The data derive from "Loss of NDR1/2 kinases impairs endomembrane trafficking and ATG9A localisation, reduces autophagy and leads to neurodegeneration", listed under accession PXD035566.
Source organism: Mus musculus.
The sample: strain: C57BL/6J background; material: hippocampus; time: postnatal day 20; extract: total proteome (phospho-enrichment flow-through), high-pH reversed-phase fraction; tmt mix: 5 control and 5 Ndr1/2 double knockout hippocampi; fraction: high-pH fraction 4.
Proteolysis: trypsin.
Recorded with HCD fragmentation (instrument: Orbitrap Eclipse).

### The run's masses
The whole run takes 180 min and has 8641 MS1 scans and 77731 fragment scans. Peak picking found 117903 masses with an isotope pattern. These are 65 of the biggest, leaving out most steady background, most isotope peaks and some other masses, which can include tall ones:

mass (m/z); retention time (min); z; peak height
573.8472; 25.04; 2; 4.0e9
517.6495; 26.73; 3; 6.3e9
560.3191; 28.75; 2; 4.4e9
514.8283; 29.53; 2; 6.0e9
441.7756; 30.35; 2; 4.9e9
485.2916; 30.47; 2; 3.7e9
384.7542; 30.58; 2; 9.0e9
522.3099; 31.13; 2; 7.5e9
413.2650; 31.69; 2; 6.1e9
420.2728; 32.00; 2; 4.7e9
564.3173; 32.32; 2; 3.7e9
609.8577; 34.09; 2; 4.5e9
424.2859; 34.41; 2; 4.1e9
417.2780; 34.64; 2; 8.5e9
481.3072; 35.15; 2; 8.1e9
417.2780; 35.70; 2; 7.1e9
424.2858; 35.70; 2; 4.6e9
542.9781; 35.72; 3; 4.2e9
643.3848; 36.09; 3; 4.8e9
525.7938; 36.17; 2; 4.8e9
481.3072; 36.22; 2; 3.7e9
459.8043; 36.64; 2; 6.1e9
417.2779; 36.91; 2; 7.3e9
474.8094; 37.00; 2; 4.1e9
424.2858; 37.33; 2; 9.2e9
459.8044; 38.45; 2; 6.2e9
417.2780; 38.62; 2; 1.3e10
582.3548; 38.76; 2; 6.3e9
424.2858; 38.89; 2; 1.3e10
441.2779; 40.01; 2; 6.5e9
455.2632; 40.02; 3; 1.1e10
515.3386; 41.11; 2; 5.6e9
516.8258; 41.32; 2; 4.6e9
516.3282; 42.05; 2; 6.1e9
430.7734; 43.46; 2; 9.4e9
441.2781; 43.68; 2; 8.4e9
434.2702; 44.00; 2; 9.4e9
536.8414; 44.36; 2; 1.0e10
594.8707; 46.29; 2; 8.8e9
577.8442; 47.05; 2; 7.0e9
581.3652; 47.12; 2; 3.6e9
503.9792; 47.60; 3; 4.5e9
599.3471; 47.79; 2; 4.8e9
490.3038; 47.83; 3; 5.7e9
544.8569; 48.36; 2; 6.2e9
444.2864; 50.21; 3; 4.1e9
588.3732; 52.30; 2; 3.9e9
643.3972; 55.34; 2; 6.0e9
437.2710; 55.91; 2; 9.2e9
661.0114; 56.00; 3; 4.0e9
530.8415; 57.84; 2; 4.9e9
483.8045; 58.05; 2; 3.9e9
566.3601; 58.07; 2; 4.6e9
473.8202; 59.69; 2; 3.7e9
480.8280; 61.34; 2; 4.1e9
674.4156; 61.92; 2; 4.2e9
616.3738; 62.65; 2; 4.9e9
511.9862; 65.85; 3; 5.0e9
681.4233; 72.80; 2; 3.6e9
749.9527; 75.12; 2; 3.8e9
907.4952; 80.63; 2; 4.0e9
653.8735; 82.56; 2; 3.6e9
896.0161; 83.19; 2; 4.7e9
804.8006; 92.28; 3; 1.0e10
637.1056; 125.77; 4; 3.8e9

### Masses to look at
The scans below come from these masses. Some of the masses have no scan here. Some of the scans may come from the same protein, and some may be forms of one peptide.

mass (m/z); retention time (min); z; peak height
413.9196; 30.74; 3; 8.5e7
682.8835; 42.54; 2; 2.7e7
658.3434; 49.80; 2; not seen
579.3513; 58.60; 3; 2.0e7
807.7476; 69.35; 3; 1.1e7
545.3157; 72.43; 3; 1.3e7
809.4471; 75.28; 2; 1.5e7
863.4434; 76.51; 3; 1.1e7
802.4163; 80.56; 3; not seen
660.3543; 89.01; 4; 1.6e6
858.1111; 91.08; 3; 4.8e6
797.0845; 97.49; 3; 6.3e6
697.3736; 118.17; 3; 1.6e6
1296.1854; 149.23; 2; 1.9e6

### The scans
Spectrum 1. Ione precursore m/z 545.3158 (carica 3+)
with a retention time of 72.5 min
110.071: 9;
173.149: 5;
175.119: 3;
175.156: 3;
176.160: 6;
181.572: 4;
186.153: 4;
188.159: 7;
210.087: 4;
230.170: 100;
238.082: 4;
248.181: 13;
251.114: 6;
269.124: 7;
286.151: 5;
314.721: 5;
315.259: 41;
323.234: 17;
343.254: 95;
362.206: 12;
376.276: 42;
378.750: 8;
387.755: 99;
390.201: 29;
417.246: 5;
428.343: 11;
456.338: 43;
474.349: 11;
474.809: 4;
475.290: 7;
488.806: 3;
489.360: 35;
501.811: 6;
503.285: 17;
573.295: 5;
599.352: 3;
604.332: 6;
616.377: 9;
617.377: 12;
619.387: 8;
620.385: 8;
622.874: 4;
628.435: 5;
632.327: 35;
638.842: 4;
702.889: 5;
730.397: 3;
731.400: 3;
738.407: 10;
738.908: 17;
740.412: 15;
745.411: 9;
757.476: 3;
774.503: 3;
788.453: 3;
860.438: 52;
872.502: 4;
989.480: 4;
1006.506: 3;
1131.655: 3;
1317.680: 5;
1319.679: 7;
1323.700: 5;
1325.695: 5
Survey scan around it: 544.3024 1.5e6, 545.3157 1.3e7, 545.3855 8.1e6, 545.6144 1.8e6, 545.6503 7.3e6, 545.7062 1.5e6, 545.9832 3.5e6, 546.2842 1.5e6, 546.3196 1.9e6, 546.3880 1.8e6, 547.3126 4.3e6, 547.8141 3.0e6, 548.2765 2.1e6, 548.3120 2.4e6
ID: [+229.1629]-C[+57.0215]IELDERLK[+229.1629] (prob. 0.99)
Marked peaks: 230.170: intact tag, 286.151: int(ER), 314.721: y3-NH3 2+, 323.234: y3 2+, 362.206: a1, 376.276: y1, 378.750: y4-H2O 2+, 387.755: y4 2+, 390.201: b1, 475.290: a2, 489.360: y2, 501.811: y6 2+, 503.285: b2, 573.295: b7 2+, 604.332: a3, 622.874: y8 2+, 628.435: y3-NH3, 632.327: b3, 745.411: b4, 757.476: y4-NH3, 774.503: y4, 860.438: b5, 872.502: y5-NH3, 989.480: b6, 1131.655: y7

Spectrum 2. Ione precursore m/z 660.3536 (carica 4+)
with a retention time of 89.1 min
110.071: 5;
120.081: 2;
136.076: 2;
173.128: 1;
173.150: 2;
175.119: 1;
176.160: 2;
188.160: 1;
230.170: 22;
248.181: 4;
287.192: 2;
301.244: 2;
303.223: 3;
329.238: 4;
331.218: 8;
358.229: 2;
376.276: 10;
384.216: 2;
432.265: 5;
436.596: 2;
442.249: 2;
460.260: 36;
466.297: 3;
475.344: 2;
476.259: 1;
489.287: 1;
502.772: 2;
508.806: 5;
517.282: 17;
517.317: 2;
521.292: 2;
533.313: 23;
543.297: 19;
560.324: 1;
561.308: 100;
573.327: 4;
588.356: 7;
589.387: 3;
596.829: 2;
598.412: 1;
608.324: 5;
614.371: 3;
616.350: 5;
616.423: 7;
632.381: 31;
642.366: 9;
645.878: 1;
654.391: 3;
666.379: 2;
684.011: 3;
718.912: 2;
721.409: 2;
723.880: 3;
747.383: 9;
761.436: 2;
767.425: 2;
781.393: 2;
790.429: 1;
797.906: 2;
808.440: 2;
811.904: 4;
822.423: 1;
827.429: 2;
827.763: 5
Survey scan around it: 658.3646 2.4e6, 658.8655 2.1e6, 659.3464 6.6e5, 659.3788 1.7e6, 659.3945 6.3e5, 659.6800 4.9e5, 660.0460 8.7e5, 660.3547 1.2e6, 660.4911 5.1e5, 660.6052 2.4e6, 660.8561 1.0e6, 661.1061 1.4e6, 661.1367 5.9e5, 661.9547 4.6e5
ID: [+229.1629]-GAYSLSIRDWDEVRGDNVK[+229.1629] (prob. 0.99)
Marked peaks: 136.076: imm. Y, 230.170: intact tag, 287.192: b1, 358.229: b2, 376.276: y1, 475.344: y2, 508.806: y7 2+, 521.292: b3, 573.327: y8 2+, 589.387: y3, 596.829: b9 2+, 608.324: b4, 684.011: b16 3+, 721.409: b5, 723.880: y10 2+, 747.383: b11 2+, 761.436: y5, 781.393: y11 2+, 790.429: b6-H2O, 808.440: b6, 811.904: b12 2+

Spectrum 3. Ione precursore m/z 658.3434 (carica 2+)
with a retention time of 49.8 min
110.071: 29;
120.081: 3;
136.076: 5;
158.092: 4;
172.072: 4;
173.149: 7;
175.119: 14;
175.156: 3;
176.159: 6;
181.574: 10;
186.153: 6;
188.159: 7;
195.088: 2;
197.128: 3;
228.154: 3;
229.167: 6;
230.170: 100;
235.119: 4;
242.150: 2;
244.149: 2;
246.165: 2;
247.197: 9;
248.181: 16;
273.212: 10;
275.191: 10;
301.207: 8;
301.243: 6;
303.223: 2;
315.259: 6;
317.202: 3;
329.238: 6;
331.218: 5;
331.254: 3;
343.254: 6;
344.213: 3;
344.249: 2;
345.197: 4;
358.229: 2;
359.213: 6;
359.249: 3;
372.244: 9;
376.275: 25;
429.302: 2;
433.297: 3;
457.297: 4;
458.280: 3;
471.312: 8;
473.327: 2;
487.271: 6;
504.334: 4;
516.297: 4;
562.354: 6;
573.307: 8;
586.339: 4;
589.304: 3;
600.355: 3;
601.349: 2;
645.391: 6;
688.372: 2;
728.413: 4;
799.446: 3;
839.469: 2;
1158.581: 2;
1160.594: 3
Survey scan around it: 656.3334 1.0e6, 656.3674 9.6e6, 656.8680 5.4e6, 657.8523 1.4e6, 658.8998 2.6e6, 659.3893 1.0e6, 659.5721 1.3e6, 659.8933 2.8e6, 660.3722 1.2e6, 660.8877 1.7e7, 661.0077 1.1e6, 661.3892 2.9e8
ID: no reliable match

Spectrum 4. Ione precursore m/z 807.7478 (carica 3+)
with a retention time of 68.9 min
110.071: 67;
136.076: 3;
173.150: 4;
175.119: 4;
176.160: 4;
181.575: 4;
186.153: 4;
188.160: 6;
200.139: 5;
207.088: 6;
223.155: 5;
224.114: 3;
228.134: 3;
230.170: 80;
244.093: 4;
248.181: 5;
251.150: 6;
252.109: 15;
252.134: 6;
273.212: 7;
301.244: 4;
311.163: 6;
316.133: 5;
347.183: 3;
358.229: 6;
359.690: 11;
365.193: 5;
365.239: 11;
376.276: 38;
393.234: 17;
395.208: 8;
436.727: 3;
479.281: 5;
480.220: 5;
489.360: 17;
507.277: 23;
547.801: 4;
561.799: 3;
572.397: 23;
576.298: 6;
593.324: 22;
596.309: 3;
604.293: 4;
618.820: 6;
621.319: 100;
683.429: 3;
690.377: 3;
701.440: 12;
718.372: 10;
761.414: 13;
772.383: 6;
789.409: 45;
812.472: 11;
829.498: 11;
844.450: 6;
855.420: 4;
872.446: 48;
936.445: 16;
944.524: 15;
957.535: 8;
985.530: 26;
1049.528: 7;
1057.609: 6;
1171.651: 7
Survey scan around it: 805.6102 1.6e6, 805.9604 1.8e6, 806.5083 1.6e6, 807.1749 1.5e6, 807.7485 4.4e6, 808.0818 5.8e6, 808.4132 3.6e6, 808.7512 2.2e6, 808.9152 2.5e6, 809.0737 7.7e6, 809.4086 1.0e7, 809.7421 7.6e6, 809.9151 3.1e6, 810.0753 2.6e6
ID: [+229.1629]-YNNPAM[+15.9949]LHNIDQEM[+15.9949]LK[+229.1629] (prob. 0.99)
Marked peaks: 110.071: imm. H, 136.076: imm. Y, 200.139: int(NI-CO), 223.155: int(LH-CO), 224.114: int(HN-CO), 228.134: int(NI), 230.170: intact tag, 244.093: int(DQ), 251.150: int(LH), 252.109: int(HN), 316.133: int(PAM[+15.9949]), 365.193: int(LHN), 365.239: a1, 376.276: y1, 393.234: b1, 479.281: a2, 480.220: int(HNID), 489.360: y2, 507.277: b2, 572.397: y3-CH4SO, 593.324: a3, 604.293: b3-NH3, 621.319: b3, 690.377: a4, 701.440: y4-CH4SO, 718.372: b4, 761.414: a5, 772.383: b5-NH3, 789.409: b5, 829.498: y5-CH4SO, 872.446: b6-CH4SO, 936.445: b6, 944.524: y6-CH4SO, 985.530: b7-CH4SO, 1049.528: b7, 1057.609: y7-CH4SO, 1171.651: y8-CH4SO

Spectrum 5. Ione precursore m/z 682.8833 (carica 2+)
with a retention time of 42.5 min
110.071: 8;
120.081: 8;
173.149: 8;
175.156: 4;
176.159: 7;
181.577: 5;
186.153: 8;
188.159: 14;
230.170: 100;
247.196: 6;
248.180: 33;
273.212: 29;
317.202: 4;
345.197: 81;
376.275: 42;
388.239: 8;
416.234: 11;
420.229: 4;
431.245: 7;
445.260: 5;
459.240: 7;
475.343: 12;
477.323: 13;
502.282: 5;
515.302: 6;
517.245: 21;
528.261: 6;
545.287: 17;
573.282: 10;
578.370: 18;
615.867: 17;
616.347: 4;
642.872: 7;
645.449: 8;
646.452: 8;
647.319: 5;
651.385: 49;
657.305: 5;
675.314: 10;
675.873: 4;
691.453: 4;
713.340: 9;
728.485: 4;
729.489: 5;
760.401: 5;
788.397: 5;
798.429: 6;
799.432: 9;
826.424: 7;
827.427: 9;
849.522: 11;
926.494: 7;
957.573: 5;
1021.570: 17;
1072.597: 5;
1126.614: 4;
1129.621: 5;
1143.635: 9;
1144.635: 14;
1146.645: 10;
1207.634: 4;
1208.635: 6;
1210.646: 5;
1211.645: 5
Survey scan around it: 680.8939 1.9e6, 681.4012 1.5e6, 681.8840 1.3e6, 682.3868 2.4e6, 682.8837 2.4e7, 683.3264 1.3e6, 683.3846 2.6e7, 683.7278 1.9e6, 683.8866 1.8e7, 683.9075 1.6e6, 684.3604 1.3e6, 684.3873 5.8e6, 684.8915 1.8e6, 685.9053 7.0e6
ID: [+229.1629]-DNNM[+15.9949]GLVK[+229.1629] (prob. 0.99)
Marked peaks: 230.170: intact tag, 317.202: a1, 345.197: b1, 376.275: y1, 431.245: a2, 459.240: b2, 475.343: y2, 545.287: a3, 573.282: b3, 645.449: y4, 713.340: b5-CH4SO, 728.485: y5-CH4SO, 826.424: b6-CH4SO
Another precursor seems to contribute: [+229.1629]-DGDGTITTK[+229.1629] [z=2] - 477.323: y2, 517.245: b3, 578.370: y3, 675.314: b5, 691.453: y4, 788.397: b6, 849.522: y6, 1021.570: y8

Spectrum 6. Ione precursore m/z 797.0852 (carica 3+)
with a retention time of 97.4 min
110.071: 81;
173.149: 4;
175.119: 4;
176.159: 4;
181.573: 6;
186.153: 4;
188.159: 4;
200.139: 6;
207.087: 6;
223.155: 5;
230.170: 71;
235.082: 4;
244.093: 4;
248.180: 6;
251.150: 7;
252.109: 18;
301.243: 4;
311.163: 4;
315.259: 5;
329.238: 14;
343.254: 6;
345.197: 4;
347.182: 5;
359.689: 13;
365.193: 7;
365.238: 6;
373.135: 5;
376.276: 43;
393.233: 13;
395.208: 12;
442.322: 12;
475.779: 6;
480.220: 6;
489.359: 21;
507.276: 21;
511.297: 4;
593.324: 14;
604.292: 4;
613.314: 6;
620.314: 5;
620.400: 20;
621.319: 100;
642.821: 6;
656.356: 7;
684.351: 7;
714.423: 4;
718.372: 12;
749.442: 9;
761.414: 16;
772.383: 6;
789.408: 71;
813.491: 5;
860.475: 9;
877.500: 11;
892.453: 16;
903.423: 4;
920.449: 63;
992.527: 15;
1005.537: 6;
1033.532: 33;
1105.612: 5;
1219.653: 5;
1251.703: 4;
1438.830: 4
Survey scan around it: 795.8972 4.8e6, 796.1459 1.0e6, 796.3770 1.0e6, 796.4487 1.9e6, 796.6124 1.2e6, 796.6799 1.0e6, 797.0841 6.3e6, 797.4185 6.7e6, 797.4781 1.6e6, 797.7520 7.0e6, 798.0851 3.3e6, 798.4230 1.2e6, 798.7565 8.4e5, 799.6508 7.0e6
Against scan 4, the neutral mass is about 31.99 Da lighter. Shared peaks include scan 4's b1, b2, b3, b4, b5, y1 and y2.
ID: [+229.1629]-YNNPAMLHNIDQEMLK[+229.1629] (prob. 0.99)
Marked peaks: 110.071: imm. H, 223.155: int(LH-CO), 230.170: intact tag, 244.093: int(DQ), 251.150: int(LH), 252.109: int(HN), 365.193: int(LHN), 365.238: a1, 373.135: int(DQE), 376.276: y1, 393.233: b1, 480.220: int(HNID), 489.359: y2, 507.276: b2, 593.324: a3, 604.292: b3-NH3, 620.400: y3, 621.319: b3, 642.821: b9 2+, 718.372: b4, 749.442: y4, 761.414: a5, 772.383: b5-NH3, 789.408: b5, 860.475: y5-NH3, 877.500: y5, 892.453: a6, 903.423: b6-NH3, 920.449: b6, 992.527: y6, 1005.537: a7, 1033.532: b7, 1105.612: y7, 1219.653: y8

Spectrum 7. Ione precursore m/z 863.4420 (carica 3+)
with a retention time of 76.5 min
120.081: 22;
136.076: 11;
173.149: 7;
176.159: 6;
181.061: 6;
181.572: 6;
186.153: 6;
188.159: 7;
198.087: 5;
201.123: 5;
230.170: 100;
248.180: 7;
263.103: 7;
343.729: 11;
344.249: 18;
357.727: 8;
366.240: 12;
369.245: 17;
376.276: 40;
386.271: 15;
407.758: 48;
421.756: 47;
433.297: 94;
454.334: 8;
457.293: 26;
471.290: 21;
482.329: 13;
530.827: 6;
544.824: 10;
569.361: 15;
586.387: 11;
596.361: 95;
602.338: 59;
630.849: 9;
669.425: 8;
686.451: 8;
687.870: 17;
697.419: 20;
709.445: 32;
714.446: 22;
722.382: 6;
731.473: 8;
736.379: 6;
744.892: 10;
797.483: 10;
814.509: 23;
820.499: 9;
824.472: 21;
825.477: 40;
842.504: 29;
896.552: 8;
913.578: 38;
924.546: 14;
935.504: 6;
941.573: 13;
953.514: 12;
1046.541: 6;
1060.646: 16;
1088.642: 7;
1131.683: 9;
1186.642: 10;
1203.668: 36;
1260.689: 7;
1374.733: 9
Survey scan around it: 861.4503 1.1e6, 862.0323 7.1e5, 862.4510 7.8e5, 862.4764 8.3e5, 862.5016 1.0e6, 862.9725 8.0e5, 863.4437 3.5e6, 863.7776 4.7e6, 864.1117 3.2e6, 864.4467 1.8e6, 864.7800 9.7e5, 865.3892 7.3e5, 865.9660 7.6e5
ID: [+229.1629]-RISQQVFDGNNM[+15.9949]EDIYGK[+229.1629] (prob. 0.99)
Marked peaks: 120.081: imm. F, 136.076: imm. Y, 201.123: int(IS), 230.170: intact tag, 263.103: int(FD), 357.727: b4 2+, 376.276: y1, 386.271: b1, 421.756: b5 2+, 433.297: y2, 471.290: b6 2+, 482.329: b2-NH3, 544.824: b7 2+, 569.361: b3-NH3, 586.387: b3, 596.361: y3, 602.338: b8 2+, 630.849: b9 2+, 686.451: a4, 687.870: b10 2+, 697.419: b4-NH3, 709.445: y4, 714.446: b4, 736.379: b11-NH3 2+, 744.892: b11 2+, 814.509: a5, 824.472: y5, 825.477: b5-NH3, 842.504: b5, 913.578: a6, 924.546: b6-NH3, 935.504: y6-H2O, 941.573: b6, 953.514: y6, 1060.646: a7, 1088.642: b7, 1186.642: b8-NH3, 1203.668: b8, 1260.689: b9, 1374.733: b10

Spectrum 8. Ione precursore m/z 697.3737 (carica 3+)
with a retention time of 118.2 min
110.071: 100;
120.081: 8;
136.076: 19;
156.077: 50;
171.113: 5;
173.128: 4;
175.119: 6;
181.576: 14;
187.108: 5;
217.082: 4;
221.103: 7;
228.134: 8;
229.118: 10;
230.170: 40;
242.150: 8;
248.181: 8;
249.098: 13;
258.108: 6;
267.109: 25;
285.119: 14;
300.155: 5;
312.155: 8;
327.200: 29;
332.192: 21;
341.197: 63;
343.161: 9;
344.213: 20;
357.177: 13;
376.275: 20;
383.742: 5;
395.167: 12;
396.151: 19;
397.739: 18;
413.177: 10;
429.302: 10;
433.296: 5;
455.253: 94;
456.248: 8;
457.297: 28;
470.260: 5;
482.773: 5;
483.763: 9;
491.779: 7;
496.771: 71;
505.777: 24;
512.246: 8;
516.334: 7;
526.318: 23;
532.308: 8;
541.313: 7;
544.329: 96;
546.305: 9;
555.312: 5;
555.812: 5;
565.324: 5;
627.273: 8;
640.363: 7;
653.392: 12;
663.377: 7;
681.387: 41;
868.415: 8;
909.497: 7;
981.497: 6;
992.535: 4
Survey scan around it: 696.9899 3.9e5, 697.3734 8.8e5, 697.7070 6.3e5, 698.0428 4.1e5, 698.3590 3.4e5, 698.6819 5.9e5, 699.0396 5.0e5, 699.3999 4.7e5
ID: [+229.1629]-NLSHLDTVLGALDVQEH (prob. 0.99)
Marked peaks: 110.071: imm. H, 156.077: y1, 171.113: int(LG), 217.082: int(DT), 228.134: int(VQ), 229.118: int(LD), 230.170: intact tag, 242.150: int(LGA), 258.108: int(QE), 267.109: y2-H2O, 285.119: y2, 300.155: int(ALD), 332.192: b4-H2O 2+, 341.197: b4 2+, 343.161: int(DVQ), 344.213: b1, 357.177: int(VQE), 395.167: y3-H2O, 396.151: y3-NH3, 397.739: b5 2+, 413.177: y3, 429.302: a2, 455.253: b6 2+, 456.248: int(LDVQ), 457.297: b2, 496.771: b7-H2O 2+, 505.777: b7 2+, 512.246: y4, 516.334: a3, 526.318: b3-H2O, 544.329: b3, 546.305: b8-H2O 2+, 555.312: b8 2+, 555.812: b8 2+ 13C, 627.273: y5, 640.363: b10 2+, 653.392: a4, 663.377: b4-H2O, 681.387: b4, 868.415: y8, 909.497: b6, 981.497: y9, 992.535: b7-H2O

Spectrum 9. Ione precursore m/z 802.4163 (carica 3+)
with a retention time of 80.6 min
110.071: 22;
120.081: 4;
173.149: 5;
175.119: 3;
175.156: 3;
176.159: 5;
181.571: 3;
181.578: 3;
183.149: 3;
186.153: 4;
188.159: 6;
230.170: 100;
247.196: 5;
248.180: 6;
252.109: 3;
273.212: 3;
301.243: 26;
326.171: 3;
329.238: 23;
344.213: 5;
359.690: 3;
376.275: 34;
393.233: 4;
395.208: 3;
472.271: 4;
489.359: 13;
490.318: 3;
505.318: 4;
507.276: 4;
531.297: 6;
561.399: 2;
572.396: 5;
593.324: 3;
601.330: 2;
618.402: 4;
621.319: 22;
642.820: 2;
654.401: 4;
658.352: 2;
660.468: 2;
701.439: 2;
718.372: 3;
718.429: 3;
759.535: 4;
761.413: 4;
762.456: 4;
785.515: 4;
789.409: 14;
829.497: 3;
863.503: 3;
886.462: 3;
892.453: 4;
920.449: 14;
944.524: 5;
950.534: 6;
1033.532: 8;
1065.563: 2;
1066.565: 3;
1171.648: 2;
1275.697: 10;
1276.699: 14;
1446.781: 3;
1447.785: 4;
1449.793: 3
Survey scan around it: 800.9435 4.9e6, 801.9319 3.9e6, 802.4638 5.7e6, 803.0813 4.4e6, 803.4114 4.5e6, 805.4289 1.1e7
Against scan 4, the neutral mass is about 15.99 Da lighter. Shared peaks include scan 4's b1, b2, b3, b4, b5, y1 and y2. Shifted by that mass: that scan's b6 to 920.449, b7 to 1033.532.
ID: [+229.1629]-YNNPAMLHNIDQEM[+15.9949]LK[+229.1629] (prob. 0.98)
Marked peaks: 110.071: imm. H, 230.170: intact tag, 376.275: y1, 393.233: b1, 489.359: y2, 507.276: b2, 572.396: y3-CH4SO, 593.324: a3, 621.319: b3, 642.820: b9 2+, 701.439: y4-CH4SO, 718.372: b4, 761.413: a5, 789.409: b5, 829.497: y5-CH4SO, 892.453: a6, 920.449: b6, 944.524: y6-CH4SO, 1033.532: b7, 1171.648: y8-CH4SO
Another precursor seems to contribute: [+229.1629]-VPLDSTGSELK[+229.1629] [z=2] - 618.402: y3, 654.401: b4, 762.456: y5, 863.503: y6, 950.534: y7, 1065.563: y8, 1275.697: y10

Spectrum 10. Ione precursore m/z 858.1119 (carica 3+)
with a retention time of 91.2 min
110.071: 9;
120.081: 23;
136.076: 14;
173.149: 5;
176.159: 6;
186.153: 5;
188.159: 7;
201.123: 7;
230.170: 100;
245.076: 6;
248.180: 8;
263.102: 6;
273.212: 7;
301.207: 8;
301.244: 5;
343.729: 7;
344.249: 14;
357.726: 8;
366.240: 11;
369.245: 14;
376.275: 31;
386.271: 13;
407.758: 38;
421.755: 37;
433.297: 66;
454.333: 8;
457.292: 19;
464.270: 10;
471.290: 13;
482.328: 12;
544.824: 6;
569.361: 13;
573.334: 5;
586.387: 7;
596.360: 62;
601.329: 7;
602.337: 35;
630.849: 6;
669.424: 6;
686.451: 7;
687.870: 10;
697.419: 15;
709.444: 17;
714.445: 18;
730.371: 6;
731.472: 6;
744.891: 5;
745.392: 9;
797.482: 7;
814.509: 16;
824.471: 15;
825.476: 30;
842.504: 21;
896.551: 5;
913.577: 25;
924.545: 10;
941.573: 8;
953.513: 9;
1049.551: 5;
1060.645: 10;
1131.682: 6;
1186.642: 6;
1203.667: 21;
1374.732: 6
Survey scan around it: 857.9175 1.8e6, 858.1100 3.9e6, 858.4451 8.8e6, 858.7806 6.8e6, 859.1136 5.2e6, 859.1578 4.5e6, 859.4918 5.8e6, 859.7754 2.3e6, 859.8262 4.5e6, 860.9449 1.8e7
Against scan 7, this peptide measures about 15.99 Da lighter. The peaks in common include scan 7's b10 2+, b11 2+, y1, y2, y3, y4, y5 and y6.
ID: [+229.1629]-RISQQVFDGNNMEDIYGK[+229.1629] (prob. 0.99)
Marked peaks: 120.081: imm. F, 136.076: imm. Y, 201.123: int(IS), 230.170: intact tag, 245.076: int(ED), 263.102: int(FD), 357.726: b4 2+, 376.275: y1, 386.271: b1, 421.755: b5 2+, 433.297: y2, 471.290: b6 2+, 482.328: b2-NH3, 544.824: b7 2+, 569.361: b3-NH3, 586.387: b3, 596.360: y3, 602.337: b8 2+, 630.849: b9 2+, 686.451: a4, 687.870: b10 2+, 697.419: b4-NH3, 709.444: y4, 714.445: b4, 744.891: b11 2+, 745.392: b11 2+ 13C, 814.509: a5, 824.471: y5, 825.476: b5-NH3, 842.504: b5, 913.577: a6, 924.545: b6-NH3, 941.573: b6, 953.513: y6, 1186.642: b8-NH3, 1203.667: b8, 1374.732: b10

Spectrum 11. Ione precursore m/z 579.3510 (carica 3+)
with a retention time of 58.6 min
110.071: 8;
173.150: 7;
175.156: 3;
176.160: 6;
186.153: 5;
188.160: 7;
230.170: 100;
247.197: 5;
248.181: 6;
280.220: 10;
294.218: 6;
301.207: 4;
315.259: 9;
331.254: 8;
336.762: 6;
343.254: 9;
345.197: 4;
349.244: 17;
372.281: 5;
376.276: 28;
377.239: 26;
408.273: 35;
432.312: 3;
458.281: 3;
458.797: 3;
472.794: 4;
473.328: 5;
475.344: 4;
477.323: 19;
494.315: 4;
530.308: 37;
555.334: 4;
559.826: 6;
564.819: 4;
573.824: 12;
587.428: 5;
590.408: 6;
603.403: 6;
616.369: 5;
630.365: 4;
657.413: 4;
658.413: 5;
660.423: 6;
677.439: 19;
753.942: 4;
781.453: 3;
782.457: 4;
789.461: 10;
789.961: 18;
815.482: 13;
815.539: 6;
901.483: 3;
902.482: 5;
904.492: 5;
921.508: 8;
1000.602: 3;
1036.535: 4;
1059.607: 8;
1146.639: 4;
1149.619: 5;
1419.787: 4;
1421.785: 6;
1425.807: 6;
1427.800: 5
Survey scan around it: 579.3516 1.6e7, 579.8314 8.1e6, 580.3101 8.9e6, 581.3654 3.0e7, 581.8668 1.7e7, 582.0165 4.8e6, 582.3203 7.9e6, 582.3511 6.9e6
ID: [+229.1629]-K[+229.1629]LDEDSLTK[+229.1629] (prob. 0.99)
Marked peaks: 230.170: intact tag, 294.218: b1 2+, 376.276: y1, 408.273: b3 2+, 472.794: b4 2+, 477.323: y2, 530.308: b5 2+, 564.819: b6-H2O 2+, 573.824: b6 2+, 587.428: b1, 590.408: y3, 630.365: b7 2+, 677.439: y4, 815.539: b3, 921.508: y6, 1036.535: y7, 1059.607: b5, 1146.639: b6, 1149.619: y8

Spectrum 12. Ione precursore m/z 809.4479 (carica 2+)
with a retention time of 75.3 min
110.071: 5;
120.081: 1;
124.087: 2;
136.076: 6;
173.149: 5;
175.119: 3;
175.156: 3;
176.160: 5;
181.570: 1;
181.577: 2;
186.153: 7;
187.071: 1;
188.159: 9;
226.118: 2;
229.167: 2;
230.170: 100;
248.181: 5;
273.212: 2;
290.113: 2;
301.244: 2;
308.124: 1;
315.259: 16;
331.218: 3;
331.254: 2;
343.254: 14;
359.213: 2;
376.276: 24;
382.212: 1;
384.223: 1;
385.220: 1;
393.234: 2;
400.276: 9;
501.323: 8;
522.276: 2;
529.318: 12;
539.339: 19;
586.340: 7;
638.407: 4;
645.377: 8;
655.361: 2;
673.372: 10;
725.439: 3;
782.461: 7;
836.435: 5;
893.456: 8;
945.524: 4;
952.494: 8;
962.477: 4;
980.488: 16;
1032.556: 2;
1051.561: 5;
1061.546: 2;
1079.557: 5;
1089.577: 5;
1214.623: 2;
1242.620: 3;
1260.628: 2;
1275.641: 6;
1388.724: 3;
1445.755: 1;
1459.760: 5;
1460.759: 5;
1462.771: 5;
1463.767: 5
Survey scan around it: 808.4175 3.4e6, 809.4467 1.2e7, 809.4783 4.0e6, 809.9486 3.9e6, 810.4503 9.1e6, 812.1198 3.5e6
ID: [+229.1629]-LGEGSYGSVYK[+229.1629] (prob. 0.99)
Marked peaks: 136.076: imm. Y, 187.071: int(GE), 230.170: intact tag, 290.113: int(GSY-H2O), 308.124: int(GSY), 315.259: a1, 343.254: b1, 376.276: y1, 400.276: b2, 501.323: a3, 529.318: b3, 539.339: y2, 586.340: b4, 638.407: y3, 645.377: a5, 655.361: b5-H2O, 673.372: b5, 725.439: y4, 782.461: y5, 836.435: b6, 893.456: b7, 945.524: y6, 952.494: a8, 962.477: b8-H2O, 980.488: b8, 1032.556: y7, 1051.561: a9, 1061.546: b9-H2O, 1079.557: b9, 1089.577: y8, 1214.623: a10, 1242.620: b10, 1275.641: y10

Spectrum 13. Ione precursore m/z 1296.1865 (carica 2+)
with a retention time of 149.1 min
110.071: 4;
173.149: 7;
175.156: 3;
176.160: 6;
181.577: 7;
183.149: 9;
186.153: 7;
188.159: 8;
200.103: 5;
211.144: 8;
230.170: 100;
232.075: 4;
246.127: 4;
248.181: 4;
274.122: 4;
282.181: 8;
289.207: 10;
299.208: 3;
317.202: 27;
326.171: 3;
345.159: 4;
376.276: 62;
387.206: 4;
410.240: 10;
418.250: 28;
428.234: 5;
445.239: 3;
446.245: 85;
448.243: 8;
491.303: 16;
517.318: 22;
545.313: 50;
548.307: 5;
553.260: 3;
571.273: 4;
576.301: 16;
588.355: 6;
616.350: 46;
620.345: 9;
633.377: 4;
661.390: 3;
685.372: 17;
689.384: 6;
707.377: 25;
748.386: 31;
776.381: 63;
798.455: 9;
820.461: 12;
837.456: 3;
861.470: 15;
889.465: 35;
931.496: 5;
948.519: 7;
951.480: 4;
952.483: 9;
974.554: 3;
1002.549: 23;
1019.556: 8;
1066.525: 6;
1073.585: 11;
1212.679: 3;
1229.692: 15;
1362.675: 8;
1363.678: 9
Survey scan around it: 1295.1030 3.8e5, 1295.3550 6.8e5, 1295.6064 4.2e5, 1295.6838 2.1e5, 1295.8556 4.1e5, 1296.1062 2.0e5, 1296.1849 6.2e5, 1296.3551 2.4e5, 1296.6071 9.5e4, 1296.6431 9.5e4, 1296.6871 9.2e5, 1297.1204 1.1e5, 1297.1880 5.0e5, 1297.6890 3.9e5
ID: [+229.1629]-SEVAC[+57.0215]LLASSDPLAQISEDK[+229.1629] (prob. 0.99)
Marked peaks: 183.149: int(PL-CO), 200.103: int(AQ), 211.144: int(PL), 230.170: intact tag, 232.075: int(AC[+57.0215]), 246.127: int(C[+57.0215]L-CO), 274.122: int(C[+57.0215]L), 282.181: int(PLA), 289.207: a1, 317.202: b1, 326.171: int(DPL), 345.159: int(AC[+57.0215]L), 376.276: y1, 387.206: int(C[+57.0215]LL), 410.240: int(PLAQ), 418.250: a2, 428.234: b2-H2O, 446.245: b2, 491.303: y2, 517.318: a3, 545.313: b3, 588.355: a4, 616.350: b4, 620.345: y3, 707.377: y4, 748.386: a5, 776.381: b5, 820.461: y5, 861.470: a6, 889.465: b6, 931.496: y6-NH3, 948.519: y6, 974.554: a7, 1002.549: b7, 1019.556: y7, 1073.585: b8, 1229.692: y9, 1362.675: b11, 1363.678: b11 13C

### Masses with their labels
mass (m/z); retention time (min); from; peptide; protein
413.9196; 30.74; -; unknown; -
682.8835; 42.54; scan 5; [+229.1629]-DNNM[+15.9949]GLVK[+229.1629]; Cops3
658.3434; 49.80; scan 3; unknown; -
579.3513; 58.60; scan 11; [+229.1629]-K[+229.1629]LDEDSLTK[+229.1629]; Stk4
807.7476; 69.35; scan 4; [+229.1629]-YNNPAM[+15.9949]LHNIDQEM[+15.9949]LK[+229.1629]; Cops3
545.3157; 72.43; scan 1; [+229.1629]-C[+57.0215]IELDERLK[+229.1629]; Cops3
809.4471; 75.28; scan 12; [+229.1629]-LGEGSYGSVYK[+229.1629]; Stk4
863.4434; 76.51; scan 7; [+229.1629]-RISQQVFDGNNM[+15.9949]EDIYGK[+229.1629]; Mpi
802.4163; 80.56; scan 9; [+229.1629]-YNNPAMLHNIDQEM[+15.9949]LK[+229.1629]; Cops3
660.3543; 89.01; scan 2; [+229.1629]-GAYSLSIRDWDEVRGDNVK[+229.1629]; Yes1
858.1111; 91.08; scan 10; [+229.1629]-RISQQVFDGNNMEDIYGK[+229.1629]; Mpi
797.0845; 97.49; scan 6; [+229.1629]-YNNPAMLHNIDQEMLK[+229.1629]; Cops3
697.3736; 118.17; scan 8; [+229.1629]-NLSHLDTVLGALDVQEH; Cops3
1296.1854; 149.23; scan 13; [+229.1629]-SEVAC[+57.0215]LLASSDPLAQISEDK[+229.1629]; Mpi

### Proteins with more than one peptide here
- Scans 1, 4, 5, 6, 8 and 9: 4 peptides of COP9 signalosome complex subunit 3 (Cops3, O88543). These scans cover residues 38-54, 289-296 and 367-391 of its 423 residues.
- Scans 7, 10 and 13: 2 peptides of Mannose-6-phosphate isomerase (Mpi, Q924M7). These scans cover residues 25-44 and 219-236 of its 423 residues.
- Scans 11 and 12: 2 peptides of Serine/threonine-protein kinase 4 (Stk4, Q9JI11). These scans cover residues 16-24 and 36-46 of its 487 residues.